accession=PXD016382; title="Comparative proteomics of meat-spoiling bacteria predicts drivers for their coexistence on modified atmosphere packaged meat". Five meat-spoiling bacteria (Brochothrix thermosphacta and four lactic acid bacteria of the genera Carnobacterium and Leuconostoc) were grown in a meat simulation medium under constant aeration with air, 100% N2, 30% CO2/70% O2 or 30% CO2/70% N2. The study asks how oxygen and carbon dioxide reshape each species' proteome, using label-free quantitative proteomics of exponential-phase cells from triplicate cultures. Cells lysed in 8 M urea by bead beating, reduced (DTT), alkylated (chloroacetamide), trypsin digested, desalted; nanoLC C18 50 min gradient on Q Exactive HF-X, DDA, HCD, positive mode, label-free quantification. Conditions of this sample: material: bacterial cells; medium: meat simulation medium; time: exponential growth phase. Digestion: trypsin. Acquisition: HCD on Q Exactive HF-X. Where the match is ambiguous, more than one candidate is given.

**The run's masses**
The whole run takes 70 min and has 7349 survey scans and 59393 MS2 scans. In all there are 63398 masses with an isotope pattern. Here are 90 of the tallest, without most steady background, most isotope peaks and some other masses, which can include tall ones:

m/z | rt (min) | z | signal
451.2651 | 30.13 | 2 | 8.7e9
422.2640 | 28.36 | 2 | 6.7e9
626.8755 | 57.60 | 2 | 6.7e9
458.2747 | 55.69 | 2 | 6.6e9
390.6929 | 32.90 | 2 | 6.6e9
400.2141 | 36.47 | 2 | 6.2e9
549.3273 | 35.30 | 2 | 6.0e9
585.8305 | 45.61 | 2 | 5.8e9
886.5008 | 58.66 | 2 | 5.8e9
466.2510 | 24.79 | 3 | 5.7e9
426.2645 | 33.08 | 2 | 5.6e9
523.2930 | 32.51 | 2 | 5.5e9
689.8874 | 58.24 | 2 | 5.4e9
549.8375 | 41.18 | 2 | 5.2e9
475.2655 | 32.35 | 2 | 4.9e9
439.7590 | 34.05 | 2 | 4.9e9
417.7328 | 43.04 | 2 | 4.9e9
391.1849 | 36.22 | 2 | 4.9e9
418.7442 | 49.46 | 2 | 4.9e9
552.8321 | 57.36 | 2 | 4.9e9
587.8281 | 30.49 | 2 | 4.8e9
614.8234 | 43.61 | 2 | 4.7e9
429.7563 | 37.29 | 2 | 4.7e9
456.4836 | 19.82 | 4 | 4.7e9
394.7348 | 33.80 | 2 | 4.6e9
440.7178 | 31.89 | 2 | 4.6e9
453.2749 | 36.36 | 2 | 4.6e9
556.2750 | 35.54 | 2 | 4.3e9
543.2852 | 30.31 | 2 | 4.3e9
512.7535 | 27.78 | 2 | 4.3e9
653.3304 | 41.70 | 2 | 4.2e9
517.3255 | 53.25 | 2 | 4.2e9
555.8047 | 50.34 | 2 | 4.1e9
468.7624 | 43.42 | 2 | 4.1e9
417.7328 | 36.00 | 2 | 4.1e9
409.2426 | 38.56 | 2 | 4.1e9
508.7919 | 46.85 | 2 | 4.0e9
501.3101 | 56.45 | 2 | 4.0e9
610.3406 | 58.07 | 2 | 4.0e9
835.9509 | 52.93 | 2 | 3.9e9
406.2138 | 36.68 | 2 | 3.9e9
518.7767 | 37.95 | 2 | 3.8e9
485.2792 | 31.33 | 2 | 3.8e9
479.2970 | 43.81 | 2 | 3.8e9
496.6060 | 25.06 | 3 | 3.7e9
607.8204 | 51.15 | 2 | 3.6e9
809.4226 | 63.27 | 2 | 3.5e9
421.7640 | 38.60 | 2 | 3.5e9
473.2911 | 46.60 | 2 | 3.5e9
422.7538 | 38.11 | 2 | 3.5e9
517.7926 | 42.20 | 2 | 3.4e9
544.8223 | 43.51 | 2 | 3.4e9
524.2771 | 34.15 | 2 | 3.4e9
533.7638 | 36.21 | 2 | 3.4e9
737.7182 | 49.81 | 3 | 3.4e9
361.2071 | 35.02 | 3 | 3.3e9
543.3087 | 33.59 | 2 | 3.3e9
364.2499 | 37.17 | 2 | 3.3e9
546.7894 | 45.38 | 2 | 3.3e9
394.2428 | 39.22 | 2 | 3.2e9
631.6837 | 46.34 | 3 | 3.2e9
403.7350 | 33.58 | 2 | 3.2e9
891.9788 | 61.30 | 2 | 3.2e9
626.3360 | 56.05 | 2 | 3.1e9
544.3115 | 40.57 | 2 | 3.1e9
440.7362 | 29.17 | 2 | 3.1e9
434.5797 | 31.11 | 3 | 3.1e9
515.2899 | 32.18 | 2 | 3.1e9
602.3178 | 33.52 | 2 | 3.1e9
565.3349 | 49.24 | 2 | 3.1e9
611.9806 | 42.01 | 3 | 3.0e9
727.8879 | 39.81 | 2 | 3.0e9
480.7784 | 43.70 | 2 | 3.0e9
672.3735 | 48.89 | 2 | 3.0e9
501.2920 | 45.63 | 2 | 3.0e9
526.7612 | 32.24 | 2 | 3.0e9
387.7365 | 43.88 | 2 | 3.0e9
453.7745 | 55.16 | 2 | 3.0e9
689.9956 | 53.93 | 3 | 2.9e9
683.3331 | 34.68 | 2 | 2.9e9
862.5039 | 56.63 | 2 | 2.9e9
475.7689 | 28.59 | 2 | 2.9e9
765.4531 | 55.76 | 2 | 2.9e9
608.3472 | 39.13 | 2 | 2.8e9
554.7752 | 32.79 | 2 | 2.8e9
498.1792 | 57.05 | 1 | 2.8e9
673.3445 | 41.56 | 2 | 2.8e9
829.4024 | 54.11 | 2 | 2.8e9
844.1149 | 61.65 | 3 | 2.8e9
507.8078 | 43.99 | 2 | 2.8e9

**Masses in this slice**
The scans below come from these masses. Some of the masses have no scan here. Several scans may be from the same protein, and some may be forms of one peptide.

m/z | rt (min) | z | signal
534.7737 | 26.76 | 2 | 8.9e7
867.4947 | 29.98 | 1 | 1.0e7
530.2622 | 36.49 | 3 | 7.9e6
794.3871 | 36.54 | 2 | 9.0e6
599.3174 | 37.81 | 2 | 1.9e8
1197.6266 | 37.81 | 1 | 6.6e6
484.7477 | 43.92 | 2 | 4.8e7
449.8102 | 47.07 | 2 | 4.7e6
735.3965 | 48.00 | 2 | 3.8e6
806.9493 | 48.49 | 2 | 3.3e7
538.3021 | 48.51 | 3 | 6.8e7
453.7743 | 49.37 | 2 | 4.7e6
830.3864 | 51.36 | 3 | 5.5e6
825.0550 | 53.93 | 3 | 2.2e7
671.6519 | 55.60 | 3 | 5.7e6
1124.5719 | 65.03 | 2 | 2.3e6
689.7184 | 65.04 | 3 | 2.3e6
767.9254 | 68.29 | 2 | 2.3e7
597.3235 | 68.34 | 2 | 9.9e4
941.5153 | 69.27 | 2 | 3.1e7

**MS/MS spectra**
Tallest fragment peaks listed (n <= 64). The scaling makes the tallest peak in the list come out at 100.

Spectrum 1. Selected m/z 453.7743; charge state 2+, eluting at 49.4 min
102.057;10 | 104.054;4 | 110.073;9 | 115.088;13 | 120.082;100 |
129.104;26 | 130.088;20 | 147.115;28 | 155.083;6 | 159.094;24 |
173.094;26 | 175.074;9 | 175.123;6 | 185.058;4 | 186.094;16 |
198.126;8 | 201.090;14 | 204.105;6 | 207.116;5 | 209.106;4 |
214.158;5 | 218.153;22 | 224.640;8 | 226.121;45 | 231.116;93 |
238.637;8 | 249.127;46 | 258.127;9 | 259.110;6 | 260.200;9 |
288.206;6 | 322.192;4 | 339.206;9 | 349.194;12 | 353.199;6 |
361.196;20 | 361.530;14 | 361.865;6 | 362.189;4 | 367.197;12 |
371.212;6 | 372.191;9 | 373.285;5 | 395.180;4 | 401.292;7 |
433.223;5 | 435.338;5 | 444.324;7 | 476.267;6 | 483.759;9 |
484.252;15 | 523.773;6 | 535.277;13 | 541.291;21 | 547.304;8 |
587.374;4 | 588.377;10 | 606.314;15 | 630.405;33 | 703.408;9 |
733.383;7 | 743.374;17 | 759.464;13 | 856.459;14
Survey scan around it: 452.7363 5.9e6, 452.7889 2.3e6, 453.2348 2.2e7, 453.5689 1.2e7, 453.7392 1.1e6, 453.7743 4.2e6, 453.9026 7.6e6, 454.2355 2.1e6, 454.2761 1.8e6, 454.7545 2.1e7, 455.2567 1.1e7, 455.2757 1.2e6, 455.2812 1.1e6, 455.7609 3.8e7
Hits:
  FSEIGLLK [98%]
Protein: YfhO family protein (KII88_05420, A0AB35G088)
Fragment ions: 120.08 imm(F); 130.09 y1-NH3; 147.12 y1; 207.12 a2; 260.20 y2; 373.29 y3; 759.46 y7

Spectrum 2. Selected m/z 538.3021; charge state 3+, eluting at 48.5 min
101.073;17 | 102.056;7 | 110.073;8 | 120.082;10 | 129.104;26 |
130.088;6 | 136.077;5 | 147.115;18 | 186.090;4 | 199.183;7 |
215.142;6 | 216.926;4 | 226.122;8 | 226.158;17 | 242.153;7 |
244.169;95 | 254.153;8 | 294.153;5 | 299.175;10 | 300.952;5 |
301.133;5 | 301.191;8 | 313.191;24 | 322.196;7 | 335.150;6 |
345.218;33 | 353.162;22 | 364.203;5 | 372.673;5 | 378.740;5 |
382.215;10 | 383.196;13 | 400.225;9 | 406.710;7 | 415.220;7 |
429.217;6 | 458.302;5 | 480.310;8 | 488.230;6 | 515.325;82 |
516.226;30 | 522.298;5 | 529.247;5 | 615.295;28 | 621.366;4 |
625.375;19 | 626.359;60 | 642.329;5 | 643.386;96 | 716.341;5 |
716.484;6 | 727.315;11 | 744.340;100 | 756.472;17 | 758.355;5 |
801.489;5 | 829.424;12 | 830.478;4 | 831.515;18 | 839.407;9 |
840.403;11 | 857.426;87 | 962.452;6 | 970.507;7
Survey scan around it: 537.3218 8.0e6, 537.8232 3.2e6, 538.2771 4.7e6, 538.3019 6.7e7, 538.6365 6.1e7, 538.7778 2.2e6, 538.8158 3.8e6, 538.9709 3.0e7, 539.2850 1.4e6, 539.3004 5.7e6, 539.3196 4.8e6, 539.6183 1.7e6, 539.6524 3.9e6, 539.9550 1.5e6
Hits:
  NTHYVELIQGITPK [99%]
Protein: Beta-phosphoglucomutase (pgmB, A0A9Q3STY4)
Fragment ions: 101.07 imm(Q); 102.06 imm(E); 110.07 imm(H); 129.10 y1-H2O; 130.09 y1-NH3; 136.08 imm(Y); 147.12 y1; 186.09 internal QG; 215.14 internal IT; 226.16 y2-H2O; 242.15 internal IQ; 244.17 y2; 299.18 internal IQG; 301.13 internal HY; 313.19 y6-H2O++; 322.20 y6++; 335.15 b3-H2O; 345.22 y3; 353.16 b3; 372.67 b6++; 378.74 y7++; 400.23 internal QGIT; 429.22 b7++; 458.30 y4; 488.23 a4; 515.33 y5; 516.23 b4; 529.25 internal HYVE; 615.30 b5; 625.38 y6-H2O; 626.36 y6-NH3; 643.39 y6; 716.34 a6; 727.32 b6-NH3; 744.34 b6; 756.47 y7; 839.41 b7-H2O; 840.40 b7-NH3; 857.43 b7; 970.51 b8

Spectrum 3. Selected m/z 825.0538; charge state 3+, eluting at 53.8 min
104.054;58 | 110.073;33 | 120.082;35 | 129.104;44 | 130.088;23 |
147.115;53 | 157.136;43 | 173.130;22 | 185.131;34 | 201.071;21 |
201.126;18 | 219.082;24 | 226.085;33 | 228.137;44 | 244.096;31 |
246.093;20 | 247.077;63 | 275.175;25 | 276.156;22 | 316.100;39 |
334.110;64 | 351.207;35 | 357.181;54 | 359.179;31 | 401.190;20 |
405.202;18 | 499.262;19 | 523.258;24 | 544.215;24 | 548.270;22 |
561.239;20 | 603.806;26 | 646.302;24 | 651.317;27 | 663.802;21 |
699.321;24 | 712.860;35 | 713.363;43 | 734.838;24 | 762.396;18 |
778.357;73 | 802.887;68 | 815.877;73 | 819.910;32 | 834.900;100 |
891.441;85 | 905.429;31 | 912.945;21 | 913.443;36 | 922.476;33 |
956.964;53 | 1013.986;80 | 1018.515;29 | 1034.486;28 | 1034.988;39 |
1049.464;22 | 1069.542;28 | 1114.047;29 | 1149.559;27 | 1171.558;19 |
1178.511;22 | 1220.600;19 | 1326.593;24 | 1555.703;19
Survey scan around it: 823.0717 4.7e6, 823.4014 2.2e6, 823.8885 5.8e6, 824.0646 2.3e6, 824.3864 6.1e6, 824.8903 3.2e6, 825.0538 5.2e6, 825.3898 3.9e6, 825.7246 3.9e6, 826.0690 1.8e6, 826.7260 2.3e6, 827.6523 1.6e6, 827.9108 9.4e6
Hits:
  MDSLNMILSAAGQQDKYSDEEK [99%]
Protein: Beta-phosphoglucomutase (pgmB, A0A9Q3STY4)
Fragment ions: 104.05 imm(M); 129.10 y1-H2O; 130.09 y1-NH3; 147.12 y1; 173.13 internal SL-CO; 201.13 internal SL; 219.08 a2; 228.14 internal LN; 244.10 internal QD; 246.09 internal NM; 247.08 b2; 276.16 y2; 316.10 b3-H2O; 334.11 b3; 359.18 internal LNM; 405.20 y3; 544.22 b5-NH3; 561.24 b5; 663.80 y11++; 699.32 y12++; 734.84 y13++; 778.36 y14++; 834.90 y15++; 891.44 y16++; 956.96 y17++; 1013.99 y18++; 1034.99 b19++; 1114.05 y20++; 1171.56 y21++; 1326.59 y11; 1555.70 y14

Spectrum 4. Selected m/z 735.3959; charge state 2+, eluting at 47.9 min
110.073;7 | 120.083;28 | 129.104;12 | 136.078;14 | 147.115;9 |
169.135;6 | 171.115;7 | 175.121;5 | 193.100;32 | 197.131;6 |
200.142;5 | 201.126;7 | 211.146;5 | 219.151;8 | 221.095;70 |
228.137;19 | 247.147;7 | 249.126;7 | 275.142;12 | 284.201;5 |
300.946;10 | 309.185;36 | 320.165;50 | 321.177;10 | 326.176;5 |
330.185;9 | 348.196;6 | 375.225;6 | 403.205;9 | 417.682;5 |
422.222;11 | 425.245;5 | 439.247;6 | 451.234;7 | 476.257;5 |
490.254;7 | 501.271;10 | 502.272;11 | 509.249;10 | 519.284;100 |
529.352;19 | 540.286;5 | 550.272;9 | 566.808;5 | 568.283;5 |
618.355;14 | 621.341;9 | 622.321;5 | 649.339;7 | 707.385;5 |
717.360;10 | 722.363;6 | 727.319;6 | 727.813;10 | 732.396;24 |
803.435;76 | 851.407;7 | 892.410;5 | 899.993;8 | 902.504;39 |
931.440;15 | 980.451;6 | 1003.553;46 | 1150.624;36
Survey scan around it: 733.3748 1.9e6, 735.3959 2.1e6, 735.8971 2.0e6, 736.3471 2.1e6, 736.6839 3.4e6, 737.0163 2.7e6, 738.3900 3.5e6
Hits:
  GYVFTVANVPTSSK [99%]
Protein: YfhO family protein (KII88_05420, A0AB35G088)
Fragment ions: 120.08 imm(F); 129.10 y1-H2O; 136.08 imm(Y); 147.12 y1; 169.14 internal VP-CO; 171.12 internal VA; 193.10 a2; 197.13 internal VP; 201.13 internal TV; 219.15 internal VF-CO; 221.10 b2; 247.15 internal VF; 249.13 internal FT; 320.17 b3; 321.18 y3; 330.19 internal VFT-H2O; 348.20 internal VFT; 501.27 y5-H2O; 519.28 y5; 540.29 a5; 550.27 b5-H2O; 566.81 y11-H2O++; 568.28 b5; 618.36 y6; 649.34 b6-H2O; 732.40 y7; 803.44 y8; 902.50 y9; 1003.55 y10; 1150.62 y11
Another precursor seems to contribute: EYHDLLNDNLEENVGNYR, charge 3, m/z 736.35; its peaks: 175.12 y1; 509.25 y4; 722.36 y6; 851.41 y7; 980.45 y8

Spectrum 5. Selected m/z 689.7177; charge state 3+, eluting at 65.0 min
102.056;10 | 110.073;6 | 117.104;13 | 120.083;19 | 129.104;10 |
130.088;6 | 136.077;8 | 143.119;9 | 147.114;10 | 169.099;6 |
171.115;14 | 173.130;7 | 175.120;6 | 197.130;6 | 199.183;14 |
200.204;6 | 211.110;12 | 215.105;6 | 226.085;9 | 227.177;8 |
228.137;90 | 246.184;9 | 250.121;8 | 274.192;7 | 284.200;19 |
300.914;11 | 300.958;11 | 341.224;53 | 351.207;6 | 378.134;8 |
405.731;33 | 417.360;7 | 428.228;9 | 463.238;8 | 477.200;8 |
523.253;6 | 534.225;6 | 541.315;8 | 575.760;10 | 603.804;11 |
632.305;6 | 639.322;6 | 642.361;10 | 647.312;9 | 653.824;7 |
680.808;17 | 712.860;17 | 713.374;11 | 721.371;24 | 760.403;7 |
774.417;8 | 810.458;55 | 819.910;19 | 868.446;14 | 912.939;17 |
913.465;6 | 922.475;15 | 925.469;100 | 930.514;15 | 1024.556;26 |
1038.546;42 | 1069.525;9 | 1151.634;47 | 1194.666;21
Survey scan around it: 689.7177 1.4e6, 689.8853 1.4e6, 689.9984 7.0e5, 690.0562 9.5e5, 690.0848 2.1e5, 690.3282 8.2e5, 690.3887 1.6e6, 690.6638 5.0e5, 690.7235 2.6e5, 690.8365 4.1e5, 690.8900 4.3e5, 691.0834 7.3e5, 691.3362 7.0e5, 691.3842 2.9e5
Hits:
  LGIIDDFVGIVDPATLSHGK [99%]
Protein: Beta-phosphoglucomutase (pgmB, A0A9Q3STY4)
Fragment ions: 110.07 imm(H); 120.08 imm(F); 129.10 y1-H2O; 130.09 y1-NH3; 143.12 a2; 147.11 y1; 171.12 b2; 284.20 b3; 378.13 internal DDF; 405.73 y8++; 428.23 y4; 463.24 y9++; 477.20 internal DDFV; 541.32 y5; 642.36 y6; 774.42 b7; 810.46 y8; 925.47 y9; 930.51 b9; 1024.56 y10; 1194.67 y12

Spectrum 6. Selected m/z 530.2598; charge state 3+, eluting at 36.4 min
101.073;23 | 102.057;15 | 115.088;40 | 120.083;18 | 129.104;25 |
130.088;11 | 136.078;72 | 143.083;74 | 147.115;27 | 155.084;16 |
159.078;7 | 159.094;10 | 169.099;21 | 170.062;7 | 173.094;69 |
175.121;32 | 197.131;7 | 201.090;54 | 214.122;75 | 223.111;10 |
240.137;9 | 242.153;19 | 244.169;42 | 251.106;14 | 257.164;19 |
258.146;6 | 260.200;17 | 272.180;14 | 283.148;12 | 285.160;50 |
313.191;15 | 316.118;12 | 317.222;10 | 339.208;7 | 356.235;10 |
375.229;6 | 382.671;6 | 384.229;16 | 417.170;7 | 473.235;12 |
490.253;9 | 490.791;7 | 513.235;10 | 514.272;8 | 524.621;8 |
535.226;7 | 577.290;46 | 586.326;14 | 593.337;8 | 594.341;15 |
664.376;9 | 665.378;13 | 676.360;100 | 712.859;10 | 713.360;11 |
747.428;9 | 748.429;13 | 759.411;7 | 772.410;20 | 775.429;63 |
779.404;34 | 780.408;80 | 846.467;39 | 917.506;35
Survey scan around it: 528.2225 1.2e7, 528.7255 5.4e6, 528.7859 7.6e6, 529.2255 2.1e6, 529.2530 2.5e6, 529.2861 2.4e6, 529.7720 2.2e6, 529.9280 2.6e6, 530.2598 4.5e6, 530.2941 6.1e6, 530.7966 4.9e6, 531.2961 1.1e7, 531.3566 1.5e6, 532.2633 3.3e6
Hits: not identified

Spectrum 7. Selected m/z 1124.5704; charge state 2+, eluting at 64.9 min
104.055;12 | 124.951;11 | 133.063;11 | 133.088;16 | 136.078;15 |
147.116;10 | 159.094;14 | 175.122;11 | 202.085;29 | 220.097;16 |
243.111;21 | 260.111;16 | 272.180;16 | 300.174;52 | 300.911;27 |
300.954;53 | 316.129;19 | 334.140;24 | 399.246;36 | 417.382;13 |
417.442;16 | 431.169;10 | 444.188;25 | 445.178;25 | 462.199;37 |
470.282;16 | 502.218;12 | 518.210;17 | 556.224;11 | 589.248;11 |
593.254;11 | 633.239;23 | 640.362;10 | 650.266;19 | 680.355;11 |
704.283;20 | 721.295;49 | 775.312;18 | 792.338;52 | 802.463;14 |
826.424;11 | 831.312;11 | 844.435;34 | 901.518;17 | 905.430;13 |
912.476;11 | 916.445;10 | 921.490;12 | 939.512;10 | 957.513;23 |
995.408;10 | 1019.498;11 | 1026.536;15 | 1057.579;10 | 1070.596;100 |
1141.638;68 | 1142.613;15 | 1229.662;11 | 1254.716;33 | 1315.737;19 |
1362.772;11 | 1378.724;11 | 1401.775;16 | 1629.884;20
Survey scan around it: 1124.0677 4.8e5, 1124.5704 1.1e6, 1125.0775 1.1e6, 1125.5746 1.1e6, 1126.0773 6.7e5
Hits:
  LWVASTADISLANIAAGMQNSN isolated at M+1 [85%]
  LWVASTADISLAN(+0.98)IAAGMQNSN [10%]
Protein: Beta-phosphoglucomutase (pgmB, A0A9Q3STY4)
Fragment ions for the leading candidate: 104.06 imm(M); 133.06 y1; 159.09 imm(W); 202.09 y2-H2O; 220.10 y2; 243.11 internal QN; 260.11 internal MQ; 272.18 a2; 300.17 b2; 316.13 y3-H2O; 334.14 y3; 399.25 b3; 444.19 y4-H2O; 445.18 y4-NH3; 462.20 y4; 470.28 b4; 593.25 y5; 633.24 y6-NH3; 640.36 b6-H2O; 650.27 y6; 704.28 y7-NH3; 721.30 y7; 775.31 y8-NH3; 792.34 y8; 826.42 b8-H2O; 844.44 b8; 905.43 y9; 939.51 b9-H2O; 957.51 b9; 1026.54 b10-H2O

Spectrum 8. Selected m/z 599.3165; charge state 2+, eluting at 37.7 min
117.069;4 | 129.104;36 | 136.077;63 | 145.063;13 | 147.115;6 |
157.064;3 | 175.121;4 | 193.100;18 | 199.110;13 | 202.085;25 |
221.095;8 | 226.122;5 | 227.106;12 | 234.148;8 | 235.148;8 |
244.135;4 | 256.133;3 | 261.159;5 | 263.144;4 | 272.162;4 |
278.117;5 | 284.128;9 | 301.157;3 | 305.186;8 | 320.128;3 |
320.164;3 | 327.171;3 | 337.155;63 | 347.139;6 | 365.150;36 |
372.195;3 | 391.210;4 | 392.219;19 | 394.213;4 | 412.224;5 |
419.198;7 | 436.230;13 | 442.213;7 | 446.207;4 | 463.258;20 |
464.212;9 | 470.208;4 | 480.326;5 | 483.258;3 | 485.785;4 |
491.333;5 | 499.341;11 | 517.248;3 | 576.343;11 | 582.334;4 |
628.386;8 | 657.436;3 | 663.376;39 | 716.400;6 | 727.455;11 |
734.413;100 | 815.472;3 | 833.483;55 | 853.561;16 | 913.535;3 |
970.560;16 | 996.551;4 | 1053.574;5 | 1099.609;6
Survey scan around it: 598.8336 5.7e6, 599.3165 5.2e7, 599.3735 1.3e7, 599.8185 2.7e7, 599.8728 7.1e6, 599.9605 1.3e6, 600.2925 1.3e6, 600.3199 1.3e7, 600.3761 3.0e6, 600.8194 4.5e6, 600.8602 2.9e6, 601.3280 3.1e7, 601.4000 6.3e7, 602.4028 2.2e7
Hits:
  SGGYVASIASASK [99%]
Protein: Beta-phosphoglucomutase (pgmB, A0A9Q3STY4)
Fragment ions: 117.07 a2; 129.10 y1-H2O; 136.08 imm(Y); 145.06 b2; 147.12 y1; 193.10 internal GY-CO; 202.09 b3; 221.10 internal GY; 234.15 y2; 235.15 internal YV-CO; 263.14 internal YV; 272.16 internal ASI; 278.12 internal GGY; 305.19 y3; 320.16 internal GYV; 337.16 a4; 347.14 b4-H2O; 365.15 b4; 392.22 y4; 446.21 b5-H2O; 463.26 y5; 517.25 b6-H2O; 576.34 y6; 663.38 y7; 716.40 y8-H2O; 734.41 y8; 815.47 y9-H2O; 833.48 y9; 996.55 y10; 1053.57 y11

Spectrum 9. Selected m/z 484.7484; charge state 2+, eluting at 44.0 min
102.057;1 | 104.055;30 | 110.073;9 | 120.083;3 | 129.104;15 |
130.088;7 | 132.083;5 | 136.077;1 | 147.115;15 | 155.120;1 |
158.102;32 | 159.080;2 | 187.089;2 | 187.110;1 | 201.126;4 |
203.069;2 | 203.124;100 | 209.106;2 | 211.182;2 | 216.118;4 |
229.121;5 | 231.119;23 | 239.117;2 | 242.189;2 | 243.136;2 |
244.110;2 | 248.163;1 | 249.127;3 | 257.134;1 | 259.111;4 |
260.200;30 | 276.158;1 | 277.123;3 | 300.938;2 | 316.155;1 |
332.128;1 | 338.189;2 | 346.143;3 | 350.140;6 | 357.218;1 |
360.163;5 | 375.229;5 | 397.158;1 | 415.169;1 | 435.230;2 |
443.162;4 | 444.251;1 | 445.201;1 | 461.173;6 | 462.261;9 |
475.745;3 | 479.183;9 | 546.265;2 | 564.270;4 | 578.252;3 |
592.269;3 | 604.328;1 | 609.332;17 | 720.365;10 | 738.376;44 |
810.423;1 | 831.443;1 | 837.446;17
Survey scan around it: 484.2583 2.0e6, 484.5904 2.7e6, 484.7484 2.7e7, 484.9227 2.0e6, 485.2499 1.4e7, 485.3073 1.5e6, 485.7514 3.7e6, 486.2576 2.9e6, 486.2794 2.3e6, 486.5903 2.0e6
Hits:
  MVEFSDIK [99%]
Protein: Beta-phosphoglucomutase (pgmB, A0A9Q3STY4)
Fragment ions: 102.06 imm(E); 104.06 imm(M); 120.08 imm(F); 129.10 y1-H2O; 130.09 y1-NH3; 147.12 y1; 201.13 internal VE-CO; 203.07 internal SD; 203.12 a2; 229.12 internal VE; 231.12 b2; 242.19 y2-H2O; 249.13 internal EF-CO; 259.11 internal EF-H2O; 260.20 y2; 277.12 internal EF; 316.16 internal SDI; 332.13 internal FSD-H2O; 350.14 internal FSD; 357.22 y3-H2O; 360.16 b3; 375.23 y3; 444.25 y4-H2O; 462.26 y4; 475.75 prec-H2O++; 479.18 internal EFSD; 609.33 y5; 720.37 y6-H2O; 738.38 y6; 837.45 y7

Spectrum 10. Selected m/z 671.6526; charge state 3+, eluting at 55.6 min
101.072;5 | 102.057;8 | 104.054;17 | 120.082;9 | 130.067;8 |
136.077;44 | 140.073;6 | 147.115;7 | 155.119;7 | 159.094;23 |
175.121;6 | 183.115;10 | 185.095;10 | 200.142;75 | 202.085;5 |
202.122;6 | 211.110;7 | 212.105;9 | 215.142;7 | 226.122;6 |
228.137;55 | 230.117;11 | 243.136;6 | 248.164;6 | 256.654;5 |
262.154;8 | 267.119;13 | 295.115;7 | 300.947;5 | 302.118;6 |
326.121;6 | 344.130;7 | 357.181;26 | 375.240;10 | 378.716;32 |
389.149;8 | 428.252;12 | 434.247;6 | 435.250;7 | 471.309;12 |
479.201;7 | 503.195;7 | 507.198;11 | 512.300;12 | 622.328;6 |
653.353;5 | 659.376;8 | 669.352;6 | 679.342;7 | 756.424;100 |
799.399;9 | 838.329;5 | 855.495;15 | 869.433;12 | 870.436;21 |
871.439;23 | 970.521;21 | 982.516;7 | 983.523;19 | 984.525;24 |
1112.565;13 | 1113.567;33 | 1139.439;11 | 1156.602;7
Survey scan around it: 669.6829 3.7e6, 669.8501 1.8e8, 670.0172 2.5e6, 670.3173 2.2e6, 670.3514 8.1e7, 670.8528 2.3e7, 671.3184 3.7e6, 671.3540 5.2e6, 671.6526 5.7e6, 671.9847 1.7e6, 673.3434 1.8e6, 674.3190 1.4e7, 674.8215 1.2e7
Hits:
  QTMYMNSWDVPFHLSR isolated at M+1 [99%]
Protein: YfhO family protein (KII88_05420, A0AB35G088)
Fragment ions: 101.07 a1; 104.05 imm(M); 120.08 imm(F); 136.08 imm(Y); 159.09 imm(W); 175.12 y1; 202.09 internal NS; 202.12 a2; 212.11 b2-H2O; 230.12 b2; 256.65 y4++; 262.15 y2; 267.12 internal MY-CO; 295.12 internal MY; 302.12 internal WD; 344.13 b3-NH3; 375.24 y3; 378.72 y6++; 389.15 internal SWD; 428.25 y7++; 503.20 internal NSWD; 507.20 b4-NH3; 512.30 y4; 622.33 y10++; 659.38 y5; 679.34 y11++; 756.42 y6; 838.33 b7-H2O; 855.50 y7; 970.52 y8; 1139.44 b9-H2O; 1156.60 y9

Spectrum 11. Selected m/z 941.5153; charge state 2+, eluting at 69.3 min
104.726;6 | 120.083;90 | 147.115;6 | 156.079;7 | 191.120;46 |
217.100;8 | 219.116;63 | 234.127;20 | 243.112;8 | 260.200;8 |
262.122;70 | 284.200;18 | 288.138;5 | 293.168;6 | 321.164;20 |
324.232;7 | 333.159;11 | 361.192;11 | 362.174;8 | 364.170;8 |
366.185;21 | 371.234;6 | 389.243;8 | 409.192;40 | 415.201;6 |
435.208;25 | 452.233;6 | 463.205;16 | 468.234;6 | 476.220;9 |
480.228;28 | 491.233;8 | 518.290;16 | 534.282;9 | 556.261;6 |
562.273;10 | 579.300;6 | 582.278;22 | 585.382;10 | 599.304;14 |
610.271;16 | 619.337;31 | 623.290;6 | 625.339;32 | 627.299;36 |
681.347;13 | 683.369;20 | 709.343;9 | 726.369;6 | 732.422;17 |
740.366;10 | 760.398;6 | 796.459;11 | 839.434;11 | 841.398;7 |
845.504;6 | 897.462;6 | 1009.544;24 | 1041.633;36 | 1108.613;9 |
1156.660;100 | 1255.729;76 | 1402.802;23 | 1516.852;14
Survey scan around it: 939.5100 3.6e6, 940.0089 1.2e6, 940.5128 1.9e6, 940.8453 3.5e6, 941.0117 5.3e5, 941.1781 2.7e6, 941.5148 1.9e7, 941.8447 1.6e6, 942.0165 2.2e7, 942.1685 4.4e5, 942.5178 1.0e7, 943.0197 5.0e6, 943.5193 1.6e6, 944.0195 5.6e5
Against scan 5, this peptide measures about 185.12 Da lighter. Shared peaks include scan 5's b3. Moved by the same mass: that scan's y4 to 243.11 (y2 here), y8 to 625.34 (y6 here), y9 to 740.37 (y7 here), y10 to 839.43 (y8 here), y12 to 1009.54 (y10 here).
Hits:
  LGIIDDFVGIVDPATLSH [90%]
Protein: Beta-phosphoglucomutase (pgmB, A0A9Q3STY4)
Fragment ions: 120.08 imm(F); 156.08 y1; 243.11 y2; 284.20 b3; 619.34 y12-H2O++; 625.34 y6; 740.37 y7; 839.43 y8; 1009.54 y10; 1108.61 y11

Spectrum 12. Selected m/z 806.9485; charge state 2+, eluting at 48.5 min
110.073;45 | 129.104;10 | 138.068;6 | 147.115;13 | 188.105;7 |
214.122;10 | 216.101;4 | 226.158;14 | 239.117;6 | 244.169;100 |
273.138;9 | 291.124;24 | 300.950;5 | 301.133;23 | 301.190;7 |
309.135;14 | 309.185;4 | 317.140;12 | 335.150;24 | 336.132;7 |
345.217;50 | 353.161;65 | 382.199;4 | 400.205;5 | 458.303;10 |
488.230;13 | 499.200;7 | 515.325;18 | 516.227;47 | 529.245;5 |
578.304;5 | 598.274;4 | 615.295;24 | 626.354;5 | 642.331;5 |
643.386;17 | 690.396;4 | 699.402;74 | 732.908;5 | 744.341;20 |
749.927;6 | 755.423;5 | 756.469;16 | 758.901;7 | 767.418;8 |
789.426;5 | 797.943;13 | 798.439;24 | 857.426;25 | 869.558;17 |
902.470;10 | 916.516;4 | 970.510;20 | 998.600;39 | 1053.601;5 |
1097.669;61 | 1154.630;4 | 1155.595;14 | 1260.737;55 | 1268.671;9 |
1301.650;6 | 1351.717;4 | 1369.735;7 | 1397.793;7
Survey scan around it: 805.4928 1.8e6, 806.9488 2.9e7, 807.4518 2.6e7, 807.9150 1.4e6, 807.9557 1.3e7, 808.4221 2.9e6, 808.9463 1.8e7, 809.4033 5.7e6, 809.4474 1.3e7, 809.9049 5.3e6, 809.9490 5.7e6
The same neutral mass as scan 2, at another charge and at about the same time. Recurring here: scan 2's b8, y1, y2, y3, y4, y5, y6 and y7.
Hits:
  NTHYVELIQGITPK [99%]
Protein: Beta-phosphoglucomutase (pgmB, A0A9Q3STY4)
Fragment ions: 110.07 imm(H); 129.10 y1-H2O; 147.12 y1; 188.11 a2; 216.10 b2; 226.16 y2-H2O; 239.12 internal TH; 244.17 y2; 273.14 internal HY-CO; 301.13 internal HY; 335.15 b3-H2O; 336.13 b3-NH3; 345.22 y3; 353.16 b3; 400.21 internal HYV; 458.30 y4; 488.23 a4; 499.20 b4-NH3; 515.33 y5; 516.23 b4; 529.25 internal HYVE; 578.30 b10++; 598.27 b5-NH3; 615.30 b5; 626.35 y6-NH3; 643.39 y6; 690.40 y12-H2O++; 699.40 y12++; 744.34 b6; 749.93 y13++; 756.47 y7; 797.94 prec-H2O++; 798.44 prec-NH3++; 857.43 b7; 869.56 y8; 970.51 b8; 998.60 y9; 1097.67 y10; 1155.60 b10; 1260.74 y11; 1268.67 b11; 1351.72 b12-H2O; 1369.74 b12; 1397.79 y12

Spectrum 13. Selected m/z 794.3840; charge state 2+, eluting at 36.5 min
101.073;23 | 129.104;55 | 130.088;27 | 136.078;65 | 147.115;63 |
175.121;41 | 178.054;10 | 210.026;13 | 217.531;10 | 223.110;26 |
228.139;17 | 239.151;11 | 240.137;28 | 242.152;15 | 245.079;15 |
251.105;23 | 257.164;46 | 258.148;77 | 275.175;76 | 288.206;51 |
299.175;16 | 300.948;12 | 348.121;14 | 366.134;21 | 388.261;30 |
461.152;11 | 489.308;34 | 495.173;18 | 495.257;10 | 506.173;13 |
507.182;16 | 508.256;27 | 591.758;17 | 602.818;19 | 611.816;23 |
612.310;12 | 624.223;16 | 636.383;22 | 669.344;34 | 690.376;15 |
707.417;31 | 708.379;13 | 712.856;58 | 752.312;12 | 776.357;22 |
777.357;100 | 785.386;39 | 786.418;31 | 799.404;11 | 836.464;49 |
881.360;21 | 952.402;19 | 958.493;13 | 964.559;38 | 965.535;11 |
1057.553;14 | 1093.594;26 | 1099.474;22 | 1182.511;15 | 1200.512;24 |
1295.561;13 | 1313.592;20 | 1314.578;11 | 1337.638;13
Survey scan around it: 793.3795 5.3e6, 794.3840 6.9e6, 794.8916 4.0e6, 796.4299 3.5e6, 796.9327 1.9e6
Hits:
  YSDEEKEAFTIQK [90%]
Protein: Beta-phosphoglucomutase (pgmB, A0A9Q3STY4)
Fragment ions: 101.07 imm(Q); 129.10 y1-H2O; 130.09 y1-NH3; 136.08 imm(Y); 147.12 y1; 223.11 a2; 242.15 internal IQ; 245.08 internal DE; 251.11 b2; 257.16 y2-H2O; 258.15 y2-NH3; 275.18 y2; 348.12 b3-H2O; 366.13 b3; 388.26 y3; 489.31 y4; 495.17 b4; 591.76 b10-H2O++; 602.82 y10-H2O++; 611.82 y10++; 624.22 b5; 636.38 y5; 669.34 y11++; 707.42 y6; 712.86 y12++; 752.31 b6; 785.39 prec-H2O++; 836.46 y7; 881.36 b7; 952.40 b8; 964.56 y8; 1093.59 y9; 1099.47 b9; 1182.51 b10-H2O; 1200.51 b10; 1313.59 b11

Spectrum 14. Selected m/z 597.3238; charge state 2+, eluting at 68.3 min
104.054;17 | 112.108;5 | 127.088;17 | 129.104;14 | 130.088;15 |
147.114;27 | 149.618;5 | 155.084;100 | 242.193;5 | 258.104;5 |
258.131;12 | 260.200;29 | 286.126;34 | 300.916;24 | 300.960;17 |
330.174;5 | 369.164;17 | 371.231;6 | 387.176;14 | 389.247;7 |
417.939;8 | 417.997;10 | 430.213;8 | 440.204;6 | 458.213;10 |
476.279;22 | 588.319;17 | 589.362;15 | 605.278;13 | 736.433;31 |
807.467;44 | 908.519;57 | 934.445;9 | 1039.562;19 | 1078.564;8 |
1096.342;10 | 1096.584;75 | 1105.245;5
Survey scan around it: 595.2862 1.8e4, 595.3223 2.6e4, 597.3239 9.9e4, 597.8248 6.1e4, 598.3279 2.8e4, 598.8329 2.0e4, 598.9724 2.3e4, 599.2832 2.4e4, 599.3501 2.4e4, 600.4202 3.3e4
Hits:
  PGMTAFLSEIK [99%]
Protein: Beta-phosphoglucomutase (pgmB, A0A9Q3STY4)
Fragment ions: 104.05 imm(M); 127.09 a2; 129.10 y1-H2O; 130.09 y1-NH3; 147.11 y1; 155.08 b2; 258.13 a3; 260.20 y2; 286.13 b3; 369.16 b4-H2O; 371.23 y3-H2O; 387.18 b4; 389.25 y3; 440.20 b5-H2O; 458.21 b5; 476.28 y4; 588.32 prec-H2O++; 589.36 y5; 605.28 b6; 736.43 y6; 807.47 y7; 908.52 y8; 934.45 b9; 1039.56 y9; 1078.56 y10-H2O; 1096.58 y10

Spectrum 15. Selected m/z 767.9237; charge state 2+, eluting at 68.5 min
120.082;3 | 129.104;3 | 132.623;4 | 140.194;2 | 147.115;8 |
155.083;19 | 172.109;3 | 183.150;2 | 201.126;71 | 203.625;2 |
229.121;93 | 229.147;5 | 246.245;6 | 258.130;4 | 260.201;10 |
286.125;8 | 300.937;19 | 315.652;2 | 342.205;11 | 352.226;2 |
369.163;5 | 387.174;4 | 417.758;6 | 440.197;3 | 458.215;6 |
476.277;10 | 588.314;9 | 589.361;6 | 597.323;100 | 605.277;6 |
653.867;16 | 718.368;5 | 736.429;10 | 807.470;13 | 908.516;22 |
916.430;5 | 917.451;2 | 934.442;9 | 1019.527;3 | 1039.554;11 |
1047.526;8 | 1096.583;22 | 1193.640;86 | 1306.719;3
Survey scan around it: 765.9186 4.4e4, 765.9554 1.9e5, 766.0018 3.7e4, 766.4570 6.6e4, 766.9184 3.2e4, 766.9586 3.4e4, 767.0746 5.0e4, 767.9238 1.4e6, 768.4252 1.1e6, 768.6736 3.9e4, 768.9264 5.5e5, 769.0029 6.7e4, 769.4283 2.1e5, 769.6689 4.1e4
Relative to scan 14, this peptide measures about 341.20 Da heavier. Shared peaks include that scan's y2, y4, y5, y6, y7, y8, y9 and y10.
Hits:
  DILPGMTAFLSEIK [99%]
Protein: Beta-phosphoglucomutase (pgmB, A0A9Q3STY4)
Fragment ions: 120.08 imm(F); 129.10 y1-H2O; 147.12 y1; 155.08 internal PG; 201.13 a2; 229.12 b2; 260.20 y2; 286.13 internal PGM; 342.21 b3; 387.17 internal PGMT; 458.22 internal PGMTA; 476.28 y4; 588.31 y11-H2O++; 589.36 y5; 597.32 y11++; 605.28 internal PGMTAF; 653.87 y12++; 736.43 y6; 807.47 y7; 908.52 y8; 1039.55 y9; 1096.58 y10; 1193.64 y11; 1306.72 y12

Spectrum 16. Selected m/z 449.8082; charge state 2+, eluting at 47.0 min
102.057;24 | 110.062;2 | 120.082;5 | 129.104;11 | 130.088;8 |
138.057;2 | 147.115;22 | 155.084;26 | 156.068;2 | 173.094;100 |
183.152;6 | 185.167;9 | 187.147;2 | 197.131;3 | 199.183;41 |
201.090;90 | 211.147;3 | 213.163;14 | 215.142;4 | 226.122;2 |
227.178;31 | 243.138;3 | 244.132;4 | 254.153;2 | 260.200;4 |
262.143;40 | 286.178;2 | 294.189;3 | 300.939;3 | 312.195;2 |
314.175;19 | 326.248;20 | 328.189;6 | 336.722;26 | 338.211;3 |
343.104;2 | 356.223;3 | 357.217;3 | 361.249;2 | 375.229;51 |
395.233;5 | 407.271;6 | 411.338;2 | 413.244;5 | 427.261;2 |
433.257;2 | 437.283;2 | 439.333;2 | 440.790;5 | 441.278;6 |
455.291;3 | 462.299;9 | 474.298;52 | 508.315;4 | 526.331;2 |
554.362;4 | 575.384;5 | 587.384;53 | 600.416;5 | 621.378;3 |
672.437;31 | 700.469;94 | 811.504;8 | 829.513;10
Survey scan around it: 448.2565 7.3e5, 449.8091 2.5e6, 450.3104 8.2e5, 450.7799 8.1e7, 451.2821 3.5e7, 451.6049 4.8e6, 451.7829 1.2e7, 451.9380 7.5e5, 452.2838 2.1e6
Hits:
  ILPITTIK [99%]
Protein: YfhO family protein (KII88_05420, A0AB35G088)
Fragment ions: 129.10 y1-H2O; 130.09 y1-NH3; 147.12 y1; 199.18 a2; 227.18 b2; 260.20 y2; 336.72 y6++; 361.25 y3; 462.30 y4; 575.38 y5; 672.44 y6
Another precursor seems to contribute: AELLVLDK, charge 2, m/z 450.78; its peaks: 201.09 b2; 262.14 y2; 314.18 b3; 375.23 y3; 427.26 b4; 474.30 y4; 526.33 b5; 587.38 y5; 700.47 y6; 829.51 y7

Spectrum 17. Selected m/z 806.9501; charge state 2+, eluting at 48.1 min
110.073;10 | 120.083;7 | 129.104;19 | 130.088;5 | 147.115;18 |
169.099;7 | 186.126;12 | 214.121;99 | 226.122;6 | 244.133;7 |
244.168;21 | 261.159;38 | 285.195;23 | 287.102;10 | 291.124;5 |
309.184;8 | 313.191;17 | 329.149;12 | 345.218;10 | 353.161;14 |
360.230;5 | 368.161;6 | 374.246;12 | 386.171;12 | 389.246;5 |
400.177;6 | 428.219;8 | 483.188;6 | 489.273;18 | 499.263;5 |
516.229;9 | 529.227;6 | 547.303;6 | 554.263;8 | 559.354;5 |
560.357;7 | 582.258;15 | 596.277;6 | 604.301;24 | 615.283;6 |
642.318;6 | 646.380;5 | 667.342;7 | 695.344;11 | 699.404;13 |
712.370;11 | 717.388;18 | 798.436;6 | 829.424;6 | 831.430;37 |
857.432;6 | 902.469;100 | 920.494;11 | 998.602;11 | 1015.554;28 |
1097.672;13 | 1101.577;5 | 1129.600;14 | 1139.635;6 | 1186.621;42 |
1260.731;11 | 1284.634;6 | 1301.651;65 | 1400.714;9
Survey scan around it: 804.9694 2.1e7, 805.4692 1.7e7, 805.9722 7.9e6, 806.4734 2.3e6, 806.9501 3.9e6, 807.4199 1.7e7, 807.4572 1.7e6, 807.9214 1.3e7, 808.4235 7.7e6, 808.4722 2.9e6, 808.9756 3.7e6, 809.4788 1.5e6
Same neutral mass as scan 2, in a different charge state and at about the same time. The peaks in common include scan 2's b3, b4, b7, y1, y2 and y3.
Hits:
  NTHYVELIQGITPK [99%]
Protein: Beta-phosphoglucomutase (pgmB, A0A9Q3STY4)
Fragment ions: 110.07 imm(H); 129.10 y1-H2O; 130.09 y1-NH3; 147.12 y1; 244.17 y2; 345.22 y3; 353.16 b3; 516.23 b4; 699.40 y12++; 798.44 prec-NH3++; 857.43 b7; 998.60 y9; 1097.67 y10; 1260.73 y11
Another precursor seems to contribute: GGVVDGNIANLDDINK, charge 2, m/z 807.42; its peaks: 214.12 b3; 261.16 y2; 313.19 b4; 374.25 y3; 428.22 b5; 489.27 y4; 604.30 y5; 712.37 b8; 717.39 y6; 831.43 y7; 902.47 y8; 1015.55 y9; 1129.60 y10; 1186.62 y11; 1301.65 y12; 1400.71 y13

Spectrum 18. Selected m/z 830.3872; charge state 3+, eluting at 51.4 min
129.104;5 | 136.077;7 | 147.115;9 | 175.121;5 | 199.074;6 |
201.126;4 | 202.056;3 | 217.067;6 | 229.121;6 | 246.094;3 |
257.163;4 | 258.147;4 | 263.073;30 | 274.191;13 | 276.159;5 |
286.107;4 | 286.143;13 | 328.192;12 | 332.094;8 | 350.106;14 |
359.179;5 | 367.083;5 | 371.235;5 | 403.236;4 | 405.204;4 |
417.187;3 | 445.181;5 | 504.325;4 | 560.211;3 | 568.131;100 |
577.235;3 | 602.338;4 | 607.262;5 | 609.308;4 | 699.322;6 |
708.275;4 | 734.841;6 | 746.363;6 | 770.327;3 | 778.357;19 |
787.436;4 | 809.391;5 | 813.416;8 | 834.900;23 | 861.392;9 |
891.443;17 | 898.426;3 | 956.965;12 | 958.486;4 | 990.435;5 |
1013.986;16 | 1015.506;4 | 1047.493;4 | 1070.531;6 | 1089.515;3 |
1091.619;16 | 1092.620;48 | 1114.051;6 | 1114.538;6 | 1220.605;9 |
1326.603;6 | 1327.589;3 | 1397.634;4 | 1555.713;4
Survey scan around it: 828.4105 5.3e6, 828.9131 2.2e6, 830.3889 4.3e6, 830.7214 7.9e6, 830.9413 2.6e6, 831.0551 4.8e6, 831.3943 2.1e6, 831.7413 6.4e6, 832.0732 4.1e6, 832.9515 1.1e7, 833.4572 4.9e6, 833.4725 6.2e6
Against scan 3, this peptide measures about 16.00 Da heavier. Shared peaks include scan 3's y13++, y14, y14++, y15++, y16++, y17++, y18++ and y20++. Moved by the same mass: that scan's b2 to 263.07, b3 to 350.11, b5 to 577.24.
Hits:
  M(+15.99)DSLNMILSAAGQQDKYSDEEK [99%]
Protein: Beta-phosphoglucomutase (pgmB, A0A9Q3STY4)
Fragment ions: 129.10 y1-H2O; 136.08 imm(Y); 147.12 y1; 199.07 b2-CH4SO; 258.15 y2-H2O; 263.07 b2; 276.16 y2; 286.11 b3-CH4SO; 332.09 b3-H2O; 350.11 b3; 359.18 internal LNM; 405.20 y3; 445.18 b4-H2O; 560.21 b5-NH3; 577.24 b5; 607.26 y5; 699.32 y12++; 708.28 b6; 734.84 y13++; 770.33 y6; 778.36 y14++; 834.90 y15++; 891.44 y16++; 898.43 y7; 956.97 y17++; 1013.99 y18++; 1070.53 y19++; 1114.05 y20++; 1326.60 y11; 1397.63 y12; 1555.71 y14

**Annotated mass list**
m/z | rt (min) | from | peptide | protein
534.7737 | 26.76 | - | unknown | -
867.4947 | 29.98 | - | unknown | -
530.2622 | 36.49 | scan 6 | unknown | -
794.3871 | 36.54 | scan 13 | YSDEEKEAFTIQK | pgmB
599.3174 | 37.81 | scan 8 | SGGYVASIASASK | pgmB
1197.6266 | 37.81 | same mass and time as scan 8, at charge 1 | SGGYVASIASASK | pgmB
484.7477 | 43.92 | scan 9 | MVEFSDIK | pgmB
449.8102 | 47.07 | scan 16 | ILPITTIK | YfhO family protein (A0AB35G088)
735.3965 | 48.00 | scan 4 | GYVFTVANVPTSSK | YfhO family protein (A0AB35G088)
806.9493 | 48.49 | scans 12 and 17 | NTHYVELIQGITPK | pgmB
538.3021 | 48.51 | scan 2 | NTHYVELIQGITPK | pgmB
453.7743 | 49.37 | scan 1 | FSEIGLLK | YfhO family protein (A0AB35G088)
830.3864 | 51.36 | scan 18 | M(+15.99)DSLNMILSAAGQQDKYSDEEK | pgmB
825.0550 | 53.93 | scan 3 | MDSLNMILSAAGQQDKYSDEEK | pgmB
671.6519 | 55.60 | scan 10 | QTMYMNSWDVPFHLSR isolated at M+1 | YfhO family protein (A0AB35G088)
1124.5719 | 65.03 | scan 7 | LWVASTADISLANIAAGMQNSN isolated at M+1 | pgmB
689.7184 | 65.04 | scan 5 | LGIIDDFVGIVDPATLSHGK | pgmB
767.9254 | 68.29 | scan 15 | DILPGMTAFLSEIK | pgmB
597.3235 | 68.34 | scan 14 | PGMTAFLSEIK | pgmB
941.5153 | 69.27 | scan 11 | LGIIDDFVGIVDPATLSH | pgmB

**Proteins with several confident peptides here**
- Scans 1, 4, 10 and 16: 4 peptides of YfhO family protein (KII88_05420, A0AB35G088). These scans cover residues 31-46, 369-376, 488-501 and 522-529 of its 578 residues.
- Scans 2, 3, 5, 7, 8, 9, 11, 12, 13, 14, 15, 17 and 18: 10 peptides of Beta-phosphoglucomutase (pgmB, A0A9Q3STY4). These scans cover residues 1-8, 54-123, 132-151 and 205-226 of its 226 residues.